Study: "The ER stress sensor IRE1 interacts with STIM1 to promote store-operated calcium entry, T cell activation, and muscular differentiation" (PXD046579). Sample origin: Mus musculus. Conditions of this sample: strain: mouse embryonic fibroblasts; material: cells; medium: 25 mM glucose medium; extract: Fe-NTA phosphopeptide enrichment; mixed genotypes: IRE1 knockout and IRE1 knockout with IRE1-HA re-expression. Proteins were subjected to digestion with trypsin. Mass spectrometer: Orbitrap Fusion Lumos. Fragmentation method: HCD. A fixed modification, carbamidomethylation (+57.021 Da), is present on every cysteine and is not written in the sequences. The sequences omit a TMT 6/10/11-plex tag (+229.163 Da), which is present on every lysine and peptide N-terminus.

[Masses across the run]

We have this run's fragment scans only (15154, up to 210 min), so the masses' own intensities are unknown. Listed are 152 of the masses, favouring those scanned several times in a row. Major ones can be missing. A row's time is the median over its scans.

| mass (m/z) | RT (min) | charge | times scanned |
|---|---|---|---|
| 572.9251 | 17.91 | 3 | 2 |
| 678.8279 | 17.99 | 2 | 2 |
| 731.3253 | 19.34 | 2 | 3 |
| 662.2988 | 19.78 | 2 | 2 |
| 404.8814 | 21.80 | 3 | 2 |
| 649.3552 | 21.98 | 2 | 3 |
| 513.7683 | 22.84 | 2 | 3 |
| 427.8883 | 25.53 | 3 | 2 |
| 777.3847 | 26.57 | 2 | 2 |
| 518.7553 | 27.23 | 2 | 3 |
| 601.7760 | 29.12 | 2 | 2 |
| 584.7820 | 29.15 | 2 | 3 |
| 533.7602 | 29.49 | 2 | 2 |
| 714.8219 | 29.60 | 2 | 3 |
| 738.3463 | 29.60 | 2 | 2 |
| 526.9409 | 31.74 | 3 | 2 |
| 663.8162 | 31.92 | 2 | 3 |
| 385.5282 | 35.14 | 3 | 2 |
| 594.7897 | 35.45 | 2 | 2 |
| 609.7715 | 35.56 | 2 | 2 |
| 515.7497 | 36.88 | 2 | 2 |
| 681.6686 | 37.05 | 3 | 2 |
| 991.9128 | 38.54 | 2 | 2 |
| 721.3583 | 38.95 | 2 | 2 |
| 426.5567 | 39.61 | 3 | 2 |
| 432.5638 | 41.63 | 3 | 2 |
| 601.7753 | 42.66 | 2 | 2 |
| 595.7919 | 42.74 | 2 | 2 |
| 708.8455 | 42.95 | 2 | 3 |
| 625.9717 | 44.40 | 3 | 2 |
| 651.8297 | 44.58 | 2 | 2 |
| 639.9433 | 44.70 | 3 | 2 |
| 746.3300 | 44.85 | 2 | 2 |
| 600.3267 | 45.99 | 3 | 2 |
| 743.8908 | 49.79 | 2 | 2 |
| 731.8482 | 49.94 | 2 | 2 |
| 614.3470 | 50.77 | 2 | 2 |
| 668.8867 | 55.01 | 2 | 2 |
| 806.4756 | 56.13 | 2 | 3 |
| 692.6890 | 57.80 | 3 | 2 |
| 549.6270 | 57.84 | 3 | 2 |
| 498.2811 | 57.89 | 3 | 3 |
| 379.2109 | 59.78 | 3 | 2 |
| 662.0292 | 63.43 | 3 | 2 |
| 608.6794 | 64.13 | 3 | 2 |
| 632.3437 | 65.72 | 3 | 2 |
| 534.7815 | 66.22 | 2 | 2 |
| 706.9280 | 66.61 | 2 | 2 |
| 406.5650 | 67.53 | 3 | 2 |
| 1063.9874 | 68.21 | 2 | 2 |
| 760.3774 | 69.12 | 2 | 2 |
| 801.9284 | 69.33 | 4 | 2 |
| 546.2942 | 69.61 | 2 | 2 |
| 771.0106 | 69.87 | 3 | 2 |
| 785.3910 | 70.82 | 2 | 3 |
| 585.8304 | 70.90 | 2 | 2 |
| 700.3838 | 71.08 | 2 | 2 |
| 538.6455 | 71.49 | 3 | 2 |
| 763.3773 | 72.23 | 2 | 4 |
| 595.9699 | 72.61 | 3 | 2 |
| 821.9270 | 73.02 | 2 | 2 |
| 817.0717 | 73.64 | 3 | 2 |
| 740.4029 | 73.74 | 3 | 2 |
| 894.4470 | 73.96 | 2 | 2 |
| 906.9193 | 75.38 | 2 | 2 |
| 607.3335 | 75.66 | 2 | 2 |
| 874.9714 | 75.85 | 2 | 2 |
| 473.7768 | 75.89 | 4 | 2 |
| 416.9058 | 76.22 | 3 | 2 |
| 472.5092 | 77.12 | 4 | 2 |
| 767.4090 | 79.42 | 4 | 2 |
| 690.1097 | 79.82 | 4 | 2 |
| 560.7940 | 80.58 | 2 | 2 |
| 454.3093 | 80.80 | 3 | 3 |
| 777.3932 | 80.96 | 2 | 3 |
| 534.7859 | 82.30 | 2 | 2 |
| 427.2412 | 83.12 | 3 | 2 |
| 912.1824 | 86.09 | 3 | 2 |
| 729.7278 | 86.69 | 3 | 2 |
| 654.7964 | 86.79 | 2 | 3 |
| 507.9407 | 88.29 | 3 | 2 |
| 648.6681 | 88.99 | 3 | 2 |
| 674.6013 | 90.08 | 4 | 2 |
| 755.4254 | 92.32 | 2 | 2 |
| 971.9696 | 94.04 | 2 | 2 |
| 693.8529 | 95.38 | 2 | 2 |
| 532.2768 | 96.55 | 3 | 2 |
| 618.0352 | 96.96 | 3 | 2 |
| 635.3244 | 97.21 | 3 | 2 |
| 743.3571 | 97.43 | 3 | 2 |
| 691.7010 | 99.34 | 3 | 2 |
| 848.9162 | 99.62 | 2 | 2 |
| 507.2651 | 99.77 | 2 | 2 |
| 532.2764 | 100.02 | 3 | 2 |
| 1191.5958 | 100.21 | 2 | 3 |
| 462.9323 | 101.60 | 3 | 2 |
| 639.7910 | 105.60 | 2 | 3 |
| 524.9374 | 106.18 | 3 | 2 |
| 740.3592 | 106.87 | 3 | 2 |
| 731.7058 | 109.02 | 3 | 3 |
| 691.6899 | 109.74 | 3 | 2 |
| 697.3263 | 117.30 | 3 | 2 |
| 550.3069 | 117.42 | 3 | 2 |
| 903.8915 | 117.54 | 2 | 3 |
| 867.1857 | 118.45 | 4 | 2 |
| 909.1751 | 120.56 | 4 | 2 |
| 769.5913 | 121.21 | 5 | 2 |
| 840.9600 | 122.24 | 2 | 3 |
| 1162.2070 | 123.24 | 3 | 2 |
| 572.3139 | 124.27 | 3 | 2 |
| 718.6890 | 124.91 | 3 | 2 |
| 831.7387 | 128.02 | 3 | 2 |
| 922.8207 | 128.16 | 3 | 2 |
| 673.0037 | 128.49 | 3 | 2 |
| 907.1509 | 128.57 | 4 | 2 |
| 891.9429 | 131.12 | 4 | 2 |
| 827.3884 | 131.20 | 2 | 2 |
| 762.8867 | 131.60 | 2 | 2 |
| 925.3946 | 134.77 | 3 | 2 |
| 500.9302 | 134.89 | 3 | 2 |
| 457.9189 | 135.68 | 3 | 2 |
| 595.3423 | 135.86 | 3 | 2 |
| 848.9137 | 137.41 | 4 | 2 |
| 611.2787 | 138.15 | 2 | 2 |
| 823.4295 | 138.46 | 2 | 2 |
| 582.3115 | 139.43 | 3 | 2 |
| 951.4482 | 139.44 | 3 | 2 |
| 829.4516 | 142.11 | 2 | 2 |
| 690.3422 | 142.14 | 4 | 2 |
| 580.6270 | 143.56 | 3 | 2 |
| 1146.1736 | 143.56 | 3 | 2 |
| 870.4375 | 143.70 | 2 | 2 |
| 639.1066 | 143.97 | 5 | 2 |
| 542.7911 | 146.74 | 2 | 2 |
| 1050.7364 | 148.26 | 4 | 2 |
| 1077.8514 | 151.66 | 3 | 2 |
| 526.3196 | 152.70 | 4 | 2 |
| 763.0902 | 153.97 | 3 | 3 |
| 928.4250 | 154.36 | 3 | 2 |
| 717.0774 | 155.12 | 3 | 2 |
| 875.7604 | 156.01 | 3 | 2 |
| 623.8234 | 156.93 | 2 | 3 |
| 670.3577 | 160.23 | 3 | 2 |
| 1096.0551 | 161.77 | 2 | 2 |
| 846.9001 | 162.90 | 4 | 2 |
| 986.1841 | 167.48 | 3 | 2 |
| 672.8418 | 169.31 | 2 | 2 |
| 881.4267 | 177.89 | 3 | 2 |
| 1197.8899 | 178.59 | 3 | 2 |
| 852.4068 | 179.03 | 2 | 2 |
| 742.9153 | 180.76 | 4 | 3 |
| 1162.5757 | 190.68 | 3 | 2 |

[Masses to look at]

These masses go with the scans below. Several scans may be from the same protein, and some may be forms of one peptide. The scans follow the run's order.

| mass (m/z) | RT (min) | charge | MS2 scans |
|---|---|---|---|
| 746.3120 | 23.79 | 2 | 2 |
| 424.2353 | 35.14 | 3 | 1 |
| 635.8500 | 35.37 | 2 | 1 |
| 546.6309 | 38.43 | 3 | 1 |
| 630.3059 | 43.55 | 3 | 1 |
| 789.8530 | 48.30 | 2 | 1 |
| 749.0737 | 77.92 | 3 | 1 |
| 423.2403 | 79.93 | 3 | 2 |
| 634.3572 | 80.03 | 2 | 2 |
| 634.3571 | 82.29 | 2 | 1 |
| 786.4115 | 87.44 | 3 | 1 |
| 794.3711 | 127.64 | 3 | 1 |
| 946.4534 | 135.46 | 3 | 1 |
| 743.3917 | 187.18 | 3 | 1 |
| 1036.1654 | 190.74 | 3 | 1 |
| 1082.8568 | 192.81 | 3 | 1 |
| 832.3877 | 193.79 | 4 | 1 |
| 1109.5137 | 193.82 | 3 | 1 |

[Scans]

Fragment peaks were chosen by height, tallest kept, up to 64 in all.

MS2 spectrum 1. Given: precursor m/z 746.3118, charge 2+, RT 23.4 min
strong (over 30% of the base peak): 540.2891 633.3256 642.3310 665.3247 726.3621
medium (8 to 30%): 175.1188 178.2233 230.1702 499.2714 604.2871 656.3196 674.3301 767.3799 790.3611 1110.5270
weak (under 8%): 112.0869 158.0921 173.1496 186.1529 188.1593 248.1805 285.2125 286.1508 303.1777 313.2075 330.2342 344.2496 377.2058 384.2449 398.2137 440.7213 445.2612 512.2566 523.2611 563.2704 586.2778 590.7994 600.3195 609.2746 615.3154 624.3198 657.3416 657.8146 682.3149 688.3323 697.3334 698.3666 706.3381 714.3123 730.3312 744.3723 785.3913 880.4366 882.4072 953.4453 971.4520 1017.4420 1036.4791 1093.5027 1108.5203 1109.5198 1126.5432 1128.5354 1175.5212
Proposed peptides: {"M(+15.99)ADTGS(+79.97)PGM(+15.99)QR": 0.80, "M(+15.99)ADT(+79.97)GSPGM(+15.99)QR": 0.05}
The fragments leave the site open.
Source protein: Kinesin-like protein KIF1B (Kif1b, Q60575)
Assigned peaks, assuming the first: 175.1188 y1+ | 303.1777 y2+ | 604.2871 y5+ | 377.2058 b1+ | 563.2704 b3+ | 158.0921 y1-NH3+ | 286.1508 y2-NH3+ | 540.2891 y5-CH4SO+ | 730.3312 y7-H3PO4+ | 1017.4420 y10-H3PO4+ | 384.2449 b2-CH4SO+ | 499.2714 b3-CH4SO+ | 600.3195 b4-CH4SO+ | 657.3416 b5-CH4SO+ | 790.3611 b6-H3PO4+ | 714.3123 precursor-CH4SO++ | 112.0869 R-NH3 immonium | 230.1702 cleaved tag

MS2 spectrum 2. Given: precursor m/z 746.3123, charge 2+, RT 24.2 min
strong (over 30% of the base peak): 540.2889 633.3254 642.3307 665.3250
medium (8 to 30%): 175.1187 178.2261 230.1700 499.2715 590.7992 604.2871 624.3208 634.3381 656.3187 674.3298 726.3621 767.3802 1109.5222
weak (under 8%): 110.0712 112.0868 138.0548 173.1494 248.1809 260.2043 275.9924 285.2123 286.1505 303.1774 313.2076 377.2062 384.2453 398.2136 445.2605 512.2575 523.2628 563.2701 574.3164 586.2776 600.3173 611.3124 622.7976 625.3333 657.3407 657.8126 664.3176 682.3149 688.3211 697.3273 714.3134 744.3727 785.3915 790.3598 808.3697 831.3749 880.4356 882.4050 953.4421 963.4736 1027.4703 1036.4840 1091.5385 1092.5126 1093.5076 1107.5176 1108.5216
Proposed peptides: {"M(+15.99)ADTGS(+79.97)PGM(+15.99)QR": 0.90}
Source protein: Kinesin-like protein KIF1B (Kif1b, Q60575)
Assigned peaks: 175.1187 y1+ | 303.1774 y2+ | 604.2871 y5+ | 377.2062 b1+ | 563.2701 b3+ | 664.3176 b4+ | 286.1505 y2-NH3+ | 540.2889 y5-CH4SO+ | 831.3749 y8-H3PO4+ | 384.2453 b2-CH4SO+ | 499.2715 b3-CH4SO+ | 600.3173 b4-CH4SO+ | 657.3407 b5-CH4SO+ | 790.3598 b6-H3PO4+ | 697.3273 precursor-H3PO4++ | 714.3134 precursor-CH4SO++ | 112.0868 R-NH3 immonium | 230.1700 cleaved tag

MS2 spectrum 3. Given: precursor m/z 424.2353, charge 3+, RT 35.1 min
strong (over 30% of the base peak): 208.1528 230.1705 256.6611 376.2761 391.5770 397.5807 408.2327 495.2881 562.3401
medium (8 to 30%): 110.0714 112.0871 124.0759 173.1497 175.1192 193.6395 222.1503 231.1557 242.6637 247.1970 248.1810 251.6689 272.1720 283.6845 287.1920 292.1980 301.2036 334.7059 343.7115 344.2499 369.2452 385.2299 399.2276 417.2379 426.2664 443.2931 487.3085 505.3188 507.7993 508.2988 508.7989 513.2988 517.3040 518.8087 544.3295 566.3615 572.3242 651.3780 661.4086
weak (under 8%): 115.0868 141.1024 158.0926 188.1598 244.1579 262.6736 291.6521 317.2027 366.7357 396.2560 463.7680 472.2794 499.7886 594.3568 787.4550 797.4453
Proposed peptides: {"RGS(+79.97)VGEK": 0.99}
Source protein: Rab11 family-interacting protein 5 (Rab11fip5, Q6ZQ33)
Assigned peaks: 376.2761 y1+ | 505.3188 y2+ | 562.3401 y3+ | 661.4086 y4+ | 193.6395 b1++ | 443.2931 b2+ | 222.1503 b2++ | 487.3085 y2-H2O+ | 244.1579 y2-H2O++ | 544.3295 y3-H2O+ | 787.4550 y6-H3PO4+ | 426.2664 b2-NH3+ | 256.6611 b3-H3PO4++ | 334.7059 b5-H3PO4++ | 797.4453 b6-H3PO4+ | 399.2276 b6-H3PO4++ | 391.5770 precursor-H3PO4+++ | 112.0871 R-NH3 immonium | 230.1705 cleaved tag

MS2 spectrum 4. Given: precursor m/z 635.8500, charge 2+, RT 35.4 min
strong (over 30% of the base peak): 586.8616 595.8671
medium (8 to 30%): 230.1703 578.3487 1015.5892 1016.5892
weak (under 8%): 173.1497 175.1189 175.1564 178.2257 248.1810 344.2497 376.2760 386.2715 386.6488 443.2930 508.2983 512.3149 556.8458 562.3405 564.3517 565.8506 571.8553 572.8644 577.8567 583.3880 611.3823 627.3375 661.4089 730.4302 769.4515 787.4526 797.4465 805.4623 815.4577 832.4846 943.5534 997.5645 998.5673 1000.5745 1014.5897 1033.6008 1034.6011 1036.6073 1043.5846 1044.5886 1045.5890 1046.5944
The same neutral mass as scan 3, at another charge and at about the same time. Recurring here: scan 3's b2+, y1+, y3+ and y4+.
Proposed peptides: {"RGS(+79.97)VGEK": 0.99}
Source protein: Rab11 family-interacting protein 5 (Rab11fip5, Q6ZQ33)
Assigned peaks: 376.2760 y1+ | 562.3405 y3+ | 661.4089 y4+ | 386.2715 b1+ | 443.2930 b2+ | 730.4302 y5-H3PO4+ | 787.4526 y6-H3PO4+ | 512.3149 b3-H3PO4+ | 611.3823 b4-H3PO4+ | 797.4465 b6-H3PO4+ | 586.8616 precursor-H3PO4++ | 627.3375 precursor-NH3++ | 230.1703 cleaved tag

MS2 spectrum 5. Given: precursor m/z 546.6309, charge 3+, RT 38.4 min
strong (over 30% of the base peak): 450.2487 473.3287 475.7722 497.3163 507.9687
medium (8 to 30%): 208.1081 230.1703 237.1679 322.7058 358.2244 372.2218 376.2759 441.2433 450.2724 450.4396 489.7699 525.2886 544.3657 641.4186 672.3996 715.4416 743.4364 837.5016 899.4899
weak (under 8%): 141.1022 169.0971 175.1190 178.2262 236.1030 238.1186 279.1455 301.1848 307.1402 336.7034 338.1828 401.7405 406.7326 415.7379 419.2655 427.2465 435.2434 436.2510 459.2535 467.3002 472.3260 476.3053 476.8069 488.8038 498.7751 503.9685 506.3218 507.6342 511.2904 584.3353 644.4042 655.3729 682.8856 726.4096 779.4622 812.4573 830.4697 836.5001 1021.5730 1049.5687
Proposed peptides: {"RGASAASS(+79.97)PAPK": 0.98}
Source protein: H1.10 linker histone (H1f10, A0A991ENW0)
Assigned peaks: 376.2759 y1+ | 473.3287 y2+ | 237.1679 y2++ | 544.3657 y3+ | 641.4186 y4+ | 301.1848 b4++ | 672.3996 b5+ | 336.7034 b5++ | 743.4364 b6+ | 372.2218 b6++ | 830.4697 b7+ | 415.7379 b7++ | 584.3353 b4-NH3+ | 655.3729 b5-NH3+ | 726.4096 b6-NH3+ | 812.4573 b7-H2O+ | 406.7326 b7-H2O++ | 899.4899 b8-H3PO4+ | 450.2487 b8-H3PO4++ | 498.7751 b9-H3PO4++ | 644.4042 a5+ | 715.4416 a6+ | 141.1022 int PA-CO | 169.0971 int PA | 230.1703 cleaved tag

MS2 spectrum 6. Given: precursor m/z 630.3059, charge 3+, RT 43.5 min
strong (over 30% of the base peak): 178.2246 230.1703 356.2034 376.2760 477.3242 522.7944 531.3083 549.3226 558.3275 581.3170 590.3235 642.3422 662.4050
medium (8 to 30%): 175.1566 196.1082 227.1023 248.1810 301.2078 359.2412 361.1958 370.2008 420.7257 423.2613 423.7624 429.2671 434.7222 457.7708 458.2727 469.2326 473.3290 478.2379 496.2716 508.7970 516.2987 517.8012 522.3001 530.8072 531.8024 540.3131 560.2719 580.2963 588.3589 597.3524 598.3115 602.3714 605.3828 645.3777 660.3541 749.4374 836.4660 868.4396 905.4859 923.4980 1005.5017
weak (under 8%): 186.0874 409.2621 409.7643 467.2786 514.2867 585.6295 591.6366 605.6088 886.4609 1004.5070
Proposed peptides: {"AQSGS(+79.97)PESSSGQTK": 0.99}
Source protein: Transcriptional-regulating factor 1 (Trerf1, Q8BXJ2)
Assigned peaks: 376.2760 y1+ | 477.3242 y2+ | 605.3828 y3+ | 662.4050 y4+ | 749.4374 y5+ | 836.4660 y6+ | 923.4980 y7+ | 301.2078 b1+ | 429.2671 b2+ | 516.2987 b3+ | 588.3589 y3-NH3+ | 645.3777 y4-NH3+ | 905.4859 y7-H2O+ | 642.3422 b5-H3PO4+ | 868.4396 b7-H3PO4+ | 230.1703 cleaved tag

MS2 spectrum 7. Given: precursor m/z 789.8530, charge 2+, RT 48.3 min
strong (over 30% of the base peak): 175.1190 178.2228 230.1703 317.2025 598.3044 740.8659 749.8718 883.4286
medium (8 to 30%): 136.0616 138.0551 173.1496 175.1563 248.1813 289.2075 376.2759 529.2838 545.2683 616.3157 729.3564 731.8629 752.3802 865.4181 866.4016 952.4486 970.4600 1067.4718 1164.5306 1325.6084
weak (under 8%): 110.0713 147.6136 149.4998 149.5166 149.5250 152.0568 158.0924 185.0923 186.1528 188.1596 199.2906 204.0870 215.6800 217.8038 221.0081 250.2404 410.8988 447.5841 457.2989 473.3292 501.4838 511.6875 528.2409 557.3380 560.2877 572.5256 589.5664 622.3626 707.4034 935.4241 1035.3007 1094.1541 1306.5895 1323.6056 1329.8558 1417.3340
Proposed peptides: {"SPDS(+79.97)PGPSPSADR": 0.99}
Source protein: BLOC-3 complex member HPS4 (Hps4, Q99KG7)
Assigned peaks: 175.1190 y1+ | 545.2683 y5+ | 729.3564 y7+ | 883.4286 y9+ | 317.2025 b1+ | 529.2838 b3+ | 158.0924 y1-NH3+ | 528.2409 y5-NH3+ | 865.4181 y9-H2O+ | 866.4016 y9-NH3+ | 952.4486 y10-H3PO4+ | 1067.4718 y11-H3PO4+ | 1164.5306 y12-H3PO4+ | 598.3044 b4-H3PO4+ | 752.3802 b6-H3PO4+ | 289.2075 a1+ | 740.8659 precursor-H3PO4++ | 185.0923 int PS | 230.1703 cleaved tag

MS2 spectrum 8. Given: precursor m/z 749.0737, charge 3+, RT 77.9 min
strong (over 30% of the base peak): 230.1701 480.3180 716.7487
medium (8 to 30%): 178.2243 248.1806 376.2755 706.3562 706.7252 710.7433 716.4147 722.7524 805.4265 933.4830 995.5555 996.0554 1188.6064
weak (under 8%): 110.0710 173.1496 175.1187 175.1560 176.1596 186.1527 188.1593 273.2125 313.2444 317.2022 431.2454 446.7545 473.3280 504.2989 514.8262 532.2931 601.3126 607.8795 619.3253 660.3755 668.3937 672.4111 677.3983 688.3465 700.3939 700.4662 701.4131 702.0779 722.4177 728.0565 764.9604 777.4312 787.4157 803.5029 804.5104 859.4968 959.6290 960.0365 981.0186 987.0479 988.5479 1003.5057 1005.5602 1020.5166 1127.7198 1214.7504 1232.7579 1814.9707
Proposed peptides: {"SNTSSVQSVS(+79.97)PEKK": 0.99}
Source protein: Retroelement silencing factor 1 (Resf1, Q5DTW7)
Assigned peaks: 376.2755 y1+ | 959.6290 y4+ | 480.3180 y4++ | 1814.9707 y12+ | 317.2022 b1+ | 431.2454 b2+ | 532.2931 b3+ | 619.3253 b4+ | 706.3562 b5+ | 805.4265 b6+ | 933.4830 b7+ | 1020.5166 b8+ | 514.8262 y5-H3PO4++ | 1127.7198 y6-H3PO4+ | 1214.7504 y7-H3PO4+ | 607.8795 y7-H3PO4++ | 764.9604 y10-H3PO4++ | 601.3126 b4-H2O+ | 688.3465 b5-H2O+ | 787.4157 b6-H2O+ | 1188.6064 b10-H3PO4+ | 504.2989 a3+ | 777.4312 a6+ | 716.4147 precursor-H3PO4+++ | 230.1701 cleaved tag

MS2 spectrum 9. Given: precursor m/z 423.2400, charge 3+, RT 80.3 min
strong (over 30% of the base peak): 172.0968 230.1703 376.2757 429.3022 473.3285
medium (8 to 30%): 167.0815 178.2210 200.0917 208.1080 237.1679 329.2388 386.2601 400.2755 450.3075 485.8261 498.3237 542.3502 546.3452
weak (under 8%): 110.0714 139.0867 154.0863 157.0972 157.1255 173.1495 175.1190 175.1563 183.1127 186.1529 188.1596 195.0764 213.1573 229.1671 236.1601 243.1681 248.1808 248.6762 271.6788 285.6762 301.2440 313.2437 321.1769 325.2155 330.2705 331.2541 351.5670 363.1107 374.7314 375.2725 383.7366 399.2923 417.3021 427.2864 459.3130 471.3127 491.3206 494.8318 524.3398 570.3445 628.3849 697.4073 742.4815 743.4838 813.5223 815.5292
Proposed peptides: {"VLGES(+79.97)PK": 0.90}
Source protein: Agrin (Agrn, A2ASQ1)
Assigned peaks: 376.2757 y1+ | 473.3285 y2+ | 237.1679 y2++ | 329.2388 b1+ | 628.3849 b4+ | 542.3502 y3-H3PO4+ | 271.6788 y3-H3PO4++ | 697.4073 b5-H3PO4+ | 301.2440 a1+ | 230.1703 cleaved tag

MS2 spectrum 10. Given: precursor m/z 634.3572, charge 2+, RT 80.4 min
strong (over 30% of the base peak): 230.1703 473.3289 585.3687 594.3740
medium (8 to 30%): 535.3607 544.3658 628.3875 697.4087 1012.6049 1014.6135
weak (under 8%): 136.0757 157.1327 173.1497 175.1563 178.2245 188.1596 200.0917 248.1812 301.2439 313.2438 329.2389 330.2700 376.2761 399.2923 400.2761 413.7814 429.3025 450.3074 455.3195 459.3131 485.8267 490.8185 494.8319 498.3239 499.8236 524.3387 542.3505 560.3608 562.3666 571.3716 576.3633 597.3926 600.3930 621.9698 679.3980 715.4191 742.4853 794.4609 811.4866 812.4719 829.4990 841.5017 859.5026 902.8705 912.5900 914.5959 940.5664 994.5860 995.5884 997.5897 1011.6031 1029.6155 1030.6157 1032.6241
The same neutral mass as scan 9, at another charge and at about the same time. The peaks in common include scan 9's b1+, b4+, y1+ and y2+.
Proposed peptides: {"VLGES(+79.97)PK": 0.98}
Source protein: Agrin (Agrn, A2ASQ1)
Assigned peaks: 376.2761 y1+ | 473.3289 y2+ | 329.2389 b1+ | 628.3875 b4+ | 455.3195 y2-H2O+ | 542.3505 y3-H3PO4+ | 841.5017 y6-H3PO4+ | 697.4087 b5-H3PO4+ | 794.4609 b6-H3PO4+ | 301.2439 a1+ | 600.3930 a4+ | 585.3687 precursor-H3PO4++ | 230.1703 cleaved tag

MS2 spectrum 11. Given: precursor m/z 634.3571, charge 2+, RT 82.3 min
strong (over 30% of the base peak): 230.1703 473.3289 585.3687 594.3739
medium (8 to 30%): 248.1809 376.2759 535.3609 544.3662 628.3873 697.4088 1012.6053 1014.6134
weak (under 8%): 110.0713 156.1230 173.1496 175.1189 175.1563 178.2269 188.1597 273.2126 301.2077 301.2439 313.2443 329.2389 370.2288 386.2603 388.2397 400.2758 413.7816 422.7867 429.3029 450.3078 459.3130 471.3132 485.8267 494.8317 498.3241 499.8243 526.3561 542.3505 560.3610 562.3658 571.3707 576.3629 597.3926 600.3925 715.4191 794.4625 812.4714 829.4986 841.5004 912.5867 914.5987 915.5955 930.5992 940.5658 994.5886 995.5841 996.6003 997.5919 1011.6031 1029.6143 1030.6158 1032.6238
The same precursor as scan 10, but 2 min later. Shared peaks include scan 10's b1+, b4+, y1+ and y2+.
Proposed peptides: {"VLGES(+79.97)PK": 0.95}
Source protein: Agrin (Agrn, A2ASQ1)
Assigned peaks: 376.2759 y1+ | 473.3289 y2+ | 329.2389 b1+ | 628.3873 b4+ | 542.3505 y3-H3PO4+ | 841.5004 y6-H3PO4+ | 697.4088 b5-H3PO4+ | 794.4625 b6-H3PO4+ | 301.2439 a1+ | 600.3925 a4+ | 585.3687 precursor-H3PO4++ | 230.1703 cleaved tag

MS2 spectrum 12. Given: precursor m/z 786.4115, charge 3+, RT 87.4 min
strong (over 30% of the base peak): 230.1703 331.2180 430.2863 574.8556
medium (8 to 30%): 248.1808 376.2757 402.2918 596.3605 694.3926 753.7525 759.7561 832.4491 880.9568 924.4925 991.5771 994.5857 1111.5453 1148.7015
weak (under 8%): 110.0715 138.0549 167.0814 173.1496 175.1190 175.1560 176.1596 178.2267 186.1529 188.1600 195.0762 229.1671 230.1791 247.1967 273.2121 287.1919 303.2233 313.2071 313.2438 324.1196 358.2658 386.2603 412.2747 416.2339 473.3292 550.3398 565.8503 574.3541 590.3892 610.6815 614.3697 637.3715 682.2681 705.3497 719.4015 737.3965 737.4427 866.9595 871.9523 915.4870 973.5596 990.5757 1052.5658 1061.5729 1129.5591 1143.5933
Proposed peptides: {"TVPS(+79.97)PESSDPKGSSSK": 0.95}
Source protein: Retroelement silencing factor 1 (Resf1, Q5DTW7)
Assigned peaks: 376.2757 y1+ | 550.3398 y3+ | 637.3715 y4+ | 694.3926 y5+ | 1148.7015 y7+ | 574.8556 y7++ | 719.4015 y10++ | 832.4491 y12++ | 331.2180 b1+ | 430.2863 b2+ | 358.2658 y1-H2O+ | 565.8503 y7-H2O++ | 866.9595 y13-H3PO4++ | 915.4870 y14-H3PO4++ | 412.2747 b2-H2O+ | 596.3605 b4-H3PO4+ | 1111.5453 b9-H3PO4+ | 303.2233 a1+ | 402.2918 a2+ | 753.7525 precursor-H3PO4+++ | 230.1703 cleaved tag

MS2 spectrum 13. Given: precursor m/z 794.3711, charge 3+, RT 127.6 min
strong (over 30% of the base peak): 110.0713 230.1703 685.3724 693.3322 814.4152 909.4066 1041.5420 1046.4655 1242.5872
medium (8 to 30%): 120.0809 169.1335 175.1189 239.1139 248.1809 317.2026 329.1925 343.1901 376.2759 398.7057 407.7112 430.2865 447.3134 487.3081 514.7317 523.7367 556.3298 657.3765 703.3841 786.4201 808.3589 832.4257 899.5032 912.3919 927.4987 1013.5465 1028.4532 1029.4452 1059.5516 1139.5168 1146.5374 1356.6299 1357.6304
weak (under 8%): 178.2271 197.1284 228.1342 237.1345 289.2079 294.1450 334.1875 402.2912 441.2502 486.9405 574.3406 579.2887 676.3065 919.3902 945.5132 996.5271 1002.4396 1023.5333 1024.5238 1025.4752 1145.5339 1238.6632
Proposed peptides: {"SLGS(+79.97)EEINPVHTDNFQER": 0.99}
Source protein: Fractalkine (Cx3cl1, O35188)
Assigned peaks: 175.1189 y1+ | 579.2887 y4+ | 693.3322 y5+ | 808.3589 y6+ | 909.4066 y7+ | 1046.4655 y8+ | 523.7367 y8++ | 1145.5339 y9+ | 1242.5872 y10+ | 1356.6299 y11+ | 317.2026 b1+ | 430.2865 b2+ | 487.3081 b3+ | 912.3919 b6+ | 1025.4752 b7+ | 1139.5168 b8+ | 676.3065 y5-NH3+ | 1028.4532 y8-H2O+ | 1029.4452 y8-NH3+ | 514.7317 y8-H2O++ | 556.3298 b4-H3PO4+ | 685.3724 b5-H3PO4+ | 814.4152 b6-H3PO4+ | 927.4987 b7-H3PO4+ | 1041.5420 b8-H3PO4+ | 289.2079 a1+ | 402.2912 a2+ | 169.1335 int PV-CO | 197.1284 int PV | 228.1342 int IN | 237.1345 int VH | 239.1139 int HT | 334.1875 int PVH | 110.0713 H immonium | 120.0809 F immonium | 230.1703 cleaved tag | 1357.6304 y11+ iso1

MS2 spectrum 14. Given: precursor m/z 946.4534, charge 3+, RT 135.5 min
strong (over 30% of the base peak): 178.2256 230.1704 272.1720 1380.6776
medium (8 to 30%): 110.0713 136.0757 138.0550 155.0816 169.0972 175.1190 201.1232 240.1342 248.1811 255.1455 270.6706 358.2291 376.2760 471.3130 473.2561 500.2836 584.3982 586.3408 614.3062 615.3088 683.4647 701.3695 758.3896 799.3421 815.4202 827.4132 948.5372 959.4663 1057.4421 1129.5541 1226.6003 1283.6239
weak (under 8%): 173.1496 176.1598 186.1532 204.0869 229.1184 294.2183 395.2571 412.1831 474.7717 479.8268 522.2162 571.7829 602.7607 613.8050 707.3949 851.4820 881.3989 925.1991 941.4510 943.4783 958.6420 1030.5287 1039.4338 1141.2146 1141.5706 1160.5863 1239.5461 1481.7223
Proposed peptides: {"SSS(+79.97)IDGSNVTVTPGPGEQTVDVEPR": 0.45, "SS(+79.97)SIDGSNVTVTPGPGEQTVDVEPR": 0.40, "S(+79.97)SSIDGSNVTVTPGPGEQTVDVEPR": 0.10}
The fragments leave the site open.
Source protein: Transcriptional-regulating factor 1 (Trerf1, Q8BXJ2)
Assigned peaks, assuming the first: 175.1190 y1+ | 272.1720 y2+ | 500.2836 y4+ | 615.3088 y5+ | 815.4202 y7+ | 943.4783 y8+ | 1129.5541 y10+ | 1226.6003 y11+ | 613.8050 y11++ | 1283.6239 y12+ | 1380.6776 y13+ | 1481.7223 y14+ | 799.3421 b5+ | 1057.4421 b8+ | 255.1455 y2-NH3+ | 473.2561 b3-H3PO4+ | 586.3408 b4-H3PO4+ | 701.3695 b5-H3PO4+ | 758.3896 b6-H3PO4+ | 959.4663 b8-H3PO4+ | 1039.4338 b8-H2O+ | 1239.5461 b10-H2O+ | 412.1831 int PGEQ | 230.1704 cleaved tag | 614.3062 y11++ iso1

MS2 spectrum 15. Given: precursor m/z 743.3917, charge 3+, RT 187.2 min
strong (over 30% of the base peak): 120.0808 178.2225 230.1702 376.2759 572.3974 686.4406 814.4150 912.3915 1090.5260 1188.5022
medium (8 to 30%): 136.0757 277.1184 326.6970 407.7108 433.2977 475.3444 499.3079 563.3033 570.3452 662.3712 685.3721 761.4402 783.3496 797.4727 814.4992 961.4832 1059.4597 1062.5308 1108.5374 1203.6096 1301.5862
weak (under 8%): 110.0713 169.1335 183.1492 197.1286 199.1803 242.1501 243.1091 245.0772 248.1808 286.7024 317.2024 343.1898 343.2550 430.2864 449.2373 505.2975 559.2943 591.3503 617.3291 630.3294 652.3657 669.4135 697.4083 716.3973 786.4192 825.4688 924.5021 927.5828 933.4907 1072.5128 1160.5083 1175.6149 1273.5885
Proposed peptides: {"SLS(+79.97)ADEFEILQNPVK": 0.99}
Source protein: Retroelement silencing factor 1 (Resf1, Q5DTW7)
Assigned peaks: 376.2759 y1+ | 475.3444 y2+ | 572.3974 y3+ | 286.7024 y3++ | 686.4406 y4+ | 814.4992 y5+ | 927.5828 y6+ | 317.2024 b1+ | 430.2864 b2+ | 783.3496 b5+ | 912.3915 b6+ | 1059.4597 b7+ | 1188.5022 b8+ | 1301.5862 b9+ | 669.4135 y4-NH3+ | 797.4727 y5-NH3+ | 499.3079 b3-H3PO4+ | 570.3452 b4-H3PO4+ | 685.3721 b5-H3PO4+ | 814.4150 b6-H3PO4+ | 961.4832 b7-H3PO4+ | 1090.5260 b8-H3PO4+ | 1203.6096 b9-H3PO4+ | 1160.5083 a8+ | 1273.5885 a9+ | 169.1335 int PV-CO | 197.1286 int PV | 242.1501 int LQ | 243.1091 int QN | 245.0772 int DE | 277.1184 int EF | 120.0808 F immonium | 230.1702 cleaved tag

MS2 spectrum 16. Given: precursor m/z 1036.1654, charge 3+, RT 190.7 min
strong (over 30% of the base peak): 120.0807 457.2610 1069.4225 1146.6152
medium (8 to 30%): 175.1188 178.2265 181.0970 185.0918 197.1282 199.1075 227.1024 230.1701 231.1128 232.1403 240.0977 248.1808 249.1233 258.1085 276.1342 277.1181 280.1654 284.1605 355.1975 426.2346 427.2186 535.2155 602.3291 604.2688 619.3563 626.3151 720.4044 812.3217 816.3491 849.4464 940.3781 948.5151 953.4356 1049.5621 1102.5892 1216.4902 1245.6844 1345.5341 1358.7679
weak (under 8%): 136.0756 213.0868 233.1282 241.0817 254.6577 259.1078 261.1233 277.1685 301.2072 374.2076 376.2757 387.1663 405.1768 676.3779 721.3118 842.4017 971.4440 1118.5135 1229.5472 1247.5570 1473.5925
Proposed peptides: {"ASS(+79.97)PCQEFEQFQIVPTVETPYLAR": 0.80, "AS(+79.97)SPCQEFEQFQIVPTVETPYLAR": 0.15}
The fragments leave the site open.
Source protein: Kinesin-like protein KIF1B (Kif1b, Q60575)
Assigned peaks, assuming the first: 175.1188 y1+ | 619.3563 y5+ | 720.4044 y6+ | 849.4464 y7+ | 948.5151 y8+ | 1049.5621 y9+ | 1146.6152 y10+ | 1245.6844 y11+ | 1358.7679 y12+ | 301.2072 b1+ | 812.3217 b5+ | 940.3781 b6+ | 1069.4225 b7+ | 1216.4902 b8+ | 1345.5341 b9+ | 1473.5925 b10+ | 602.3291 y5-NH3+ | 457.2610 b3-H3PO4+ | 842.4017 b6-H3PO4+ | 971.4440 b7-H3PO4+ | 1118.5135 b8-H3PO4+ | 1247.5570 b9-H3PO4+ | 181.0970 int PT-H2O | 197.1282 int VP | 199.1075 int PT | 233.1282 int PY-CO | 240.0977 int QE-H2O | 249.1233 int EF-CO | 258.1085 int QE | 259.1078 int EF-H2O | 261.1233 int PY | 276.1342 int QF | 277.1181 int EF | 374.2076 int PYL | 387.1663 int QEF-H2O | 405.1768 int QEF | 427.2186 int PTVE | 120.0807 F immonium | 136.0756 Y immonium | 230.1701 cleaved tag

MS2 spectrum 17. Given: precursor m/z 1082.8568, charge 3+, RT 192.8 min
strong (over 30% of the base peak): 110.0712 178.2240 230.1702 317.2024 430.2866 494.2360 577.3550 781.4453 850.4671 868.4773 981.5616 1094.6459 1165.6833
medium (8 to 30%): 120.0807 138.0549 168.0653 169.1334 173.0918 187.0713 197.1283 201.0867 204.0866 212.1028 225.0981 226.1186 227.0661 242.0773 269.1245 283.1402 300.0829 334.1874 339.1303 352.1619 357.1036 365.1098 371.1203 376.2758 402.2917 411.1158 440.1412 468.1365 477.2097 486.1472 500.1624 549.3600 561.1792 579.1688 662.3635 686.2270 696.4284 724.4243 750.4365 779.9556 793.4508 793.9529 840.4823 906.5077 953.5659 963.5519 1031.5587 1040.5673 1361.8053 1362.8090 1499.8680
Proposed peptides: {"SLFFGSILAPVHSPQGPNPVLAEDS(+79.97)DGEG": 0.60, "SLFFGSILAPVHS(+79.97)PQGPNPVLAEDSDGEG": 0.30}
The fragments leave the site open.
Source protein: Cell cycle checkpoint control protein RAD9A (Rad9a, Q9Z0F6)
Assigned peaks, assuming the first: 317.2024 b1+ | 430.2866 b2+ | 577.3550 b3+ | 724.4243 b4+ | 781.4453 b5+ | 868.4773 b6+ | 981.5616 b7+ | 1094.6459 b8+ | 1165.6833 b9+ | 1361.8053 b11+ | 793.4508 b13++ | 187.0713 y2-H2O+ | 561.1792 y6-H3PO4+ | 850.4671 b6-H2O+ | 963.5519 b7-H2O+ | 1031.5587 b18-NH3++ | 402.2917 a2+ | 549.3600 a3+ | 696.4284 a4+ | 840.4823 a6+ | 953.5659 a7+ | 169.1334 int PV-CO | 173.0918 int AE-CO | 197.1283 int PV | 201.0867 int AE | 212.1028 int PN | 225.0981 int HS | 226.1186 int PQ | 269.1245 int GPN | 283.1402 int PQG | 334.1874 int PVH | 494.2360 int PQGPN | 110.0712 H immonium | 120.0807 F immonium | 230.1702 cleaved tag | 793.9529 b13++ iso1 | 1362.8090 b11+ iso1

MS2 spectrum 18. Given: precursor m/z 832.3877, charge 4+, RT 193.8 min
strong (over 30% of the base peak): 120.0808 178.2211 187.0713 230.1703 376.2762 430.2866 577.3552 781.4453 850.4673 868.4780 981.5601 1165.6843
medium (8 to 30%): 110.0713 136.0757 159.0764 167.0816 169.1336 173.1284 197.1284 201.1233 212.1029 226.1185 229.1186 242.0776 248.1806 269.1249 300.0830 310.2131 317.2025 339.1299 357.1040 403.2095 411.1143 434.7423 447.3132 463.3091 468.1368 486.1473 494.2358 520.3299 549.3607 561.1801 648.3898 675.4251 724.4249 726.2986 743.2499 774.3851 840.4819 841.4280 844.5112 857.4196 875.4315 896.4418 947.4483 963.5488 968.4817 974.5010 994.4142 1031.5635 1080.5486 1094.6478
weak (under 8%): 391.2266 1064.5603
Proposed peptides: {"SLFFGSILAPVHS(+79.97)PQGPNPVLAEDS(+79.97)DGEG": 0.90}
Source protein: Cell cycle checkpoint control protein RAD9A (Rad9a, Q9Z0F6)
Assigned peaks: 317.2025 b1+ | 430.2866 b2+ | 577.3552 b3+ | 724.4249 b4+ | 781.4453 b5+ | 868.4780 b6+ | 981.5601 b7+ | 1094.6478 b8+ | 1165.6843 b9+ | 974.5010 b16++ | 187.0713 y2-H2O+ | 561.1801 y6-H3PO4+ | 850.4673 b6-H2O+ | 963.5488 b7-H2O+ | 549.3607 a3+ | 840.4819 a6+ | 169.1336 int PV-CO | 173.1284 int SI-CO | 197.1284 int PV | 201.1233 int SI | 212.1029 int PN | 226.1185 int PQ | 269.1249 int GPN | 310.2131 int PVL | 494.2358 int PQGPN | 726.2986 int PVHS(+79.97)PQ | 110.0713 H immonium | 120.0808 F immonium | 230.1703 cleaved tag

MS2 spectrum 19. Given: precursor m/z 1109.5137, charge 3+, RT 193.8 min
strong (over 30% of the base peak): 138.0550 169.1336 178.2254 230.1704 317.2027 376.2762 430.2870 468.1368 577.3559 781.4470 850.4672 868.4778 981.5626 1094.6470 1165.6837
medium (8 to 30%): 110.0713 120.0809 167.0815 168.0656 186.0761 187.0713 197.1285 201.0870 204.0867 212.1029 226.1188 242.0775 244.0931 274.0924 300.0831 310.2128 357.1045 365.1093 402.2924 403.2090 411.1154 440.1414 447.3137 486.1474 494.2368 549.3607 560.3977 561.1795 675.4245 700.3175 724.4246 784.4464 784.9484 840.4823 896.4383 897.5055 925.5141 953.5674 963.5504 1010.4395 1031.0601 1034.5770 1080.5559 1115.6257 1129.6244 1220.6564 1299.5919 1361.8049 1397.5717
The same neutral mass as scan 18, at another charge and at about the same time. Shared peaks include scan 18's b2+, b3+, b4+, b5+, b6+, b7+, b8+ and b9+.
Proposed peptides: {"SLFFGSILAPVHS(+79.97)PQGPNPVLAEDS(+79.97)DGEG": 0.99}
Source protein: Cell cycle checkpoint control protein RAD9A (Rad9a, Q9Z0F6)
Assigned peaks: 317.2027 b1+ | 430.2870 b2+ | 577.3559 b3+ | 724.4246 b4+ | 781.4470 b5+ | 868.4778 b6+ | 981.5626 b7+ | 1094.6470 b8+ | 1165.6837 b9+ | 1361.8049 b11+ | 187.0713 y2-H2O+ | 244.0931 y3-H2O+ | 561.1795 y6-H3PO4+ | 850.4672 b6-H2O+ | 963.5504 b7-H2O+ | 784.4464 b13-H3PO4++ | 925.5141 b16-H3PO4++ | 1031.0601 b18-H3PO4++ | 402.2924 a2+ | 549.3607 a3+ | 840.4823 a6+ | 953.5674 a7+ | 169.1336 int PV-CO | 197.1285 int PV | 201.0870 int AE | 212.1029 int PN | 226.1188 int PQ | 310.2128 int PVL | 494.2368 int PQGPN | 110.0713 H immonium | 120.0809 F immonium | 230.1704 cleaved tag | 784.9484 b13-H3PO4++ iso1

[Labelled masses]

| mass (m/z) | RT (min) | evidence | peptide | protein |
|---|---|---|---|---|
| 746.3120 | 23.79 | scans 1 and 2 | M(+15.99)ADTGS(+79.97)PGM(+15.99)QR | Kif1b |
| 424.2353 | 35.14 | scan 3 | RGS(+79.97)VGEK | Rab11fip5 |
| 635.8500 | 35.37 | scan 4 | RGS(+79.97)VGEK | Rab11fip5 |
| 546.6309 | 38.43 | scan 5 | RGASAASS(+79.97)PAPK | H1f10 |
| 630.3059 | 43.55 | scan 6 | AQSGS(+79.97)PESSSGQTK | Trerf1 |
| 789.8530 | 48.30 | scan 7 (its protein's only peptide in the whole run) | SPDS(+79.97)PGPSPSADR | Hps4 (rests on one peptide) |
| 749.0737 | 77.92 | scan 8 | SNTSSVQSVS(+79.97)PEKK | Resf1 |
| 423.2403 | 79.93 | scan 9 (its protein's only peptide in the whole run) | VLGES(+79.97)PK | Agrn (rests on one peptide) |
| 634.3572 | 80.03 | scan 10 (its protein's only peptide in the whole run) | VLGES(+79.97)PK | Agrn (rests on one peptide) |
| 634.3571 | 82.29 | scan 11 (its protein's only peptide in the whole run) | VLGES(+79.97)PK | Agrn (rests on one peptide) |
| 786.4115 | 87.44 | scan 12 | TVPS(+79.97)PESSDPKGSSSK | Resf1 |
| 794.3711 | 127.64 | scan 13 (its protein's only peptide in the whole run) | SLGS(+79.97)EEINPVHTDNFQER | Cx3cl1 (rests on one peptide) |
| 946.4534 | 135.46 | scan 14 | SSS(+79.97)IDGSNVTVTPGPGEQTVDVEPR (site uncertain) | Trerf1 |
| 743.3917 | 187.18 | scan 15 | SLS(+79.97)ADEFEILQNPVK | Resf1 |
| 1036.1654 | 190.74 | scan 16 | ASS(+79.97)PCQEFEQFQIVPTVETPYLAR (site uncertain) | Kif1b |
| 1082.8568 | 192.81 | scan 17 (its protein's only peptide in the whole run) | SLFFGSILAPVHSPQGPNPVLAEDS(+79.97)DGEG (site uncertain) | Rad9a (rests on one peptide) |
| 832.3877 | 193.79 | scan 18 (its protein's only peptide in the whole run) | SLFFGSILAPVHS(+79.97)PQGPNPVLAEDS(+79.97)DGEG | Rad9a (rests on one peptide) |
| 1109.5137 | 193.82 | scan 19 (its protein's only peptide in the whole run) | SLFFGSILAPVHS(+79.97)PQGPNPVLAEDS(+79.97)DGEG | Rad9a (rests on one peptide) |

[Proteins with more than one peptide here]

- Scans 1, 2 and 16: 2 peptides of Kinesin-like protein KIF1B (Kif1b, Q60575). These scans cover residues 1449-1459 and 1657-1680 of its 1816 residues.
- Scans 6 and 14: 2 peptides of Transcriptional-regulating factor 1 (Trerf1, Q8BXJ2). These scans cover residues 486-499 and 762-786 of its 1205 residues.
- Scans 8, 12 and 15: 3 peptides of Retroelement silencing factor 1 (Resf1, Q5DTW7). These scans cover residues 1133-1146, 1212-1227 and 1480-1494 of its 1521 residues.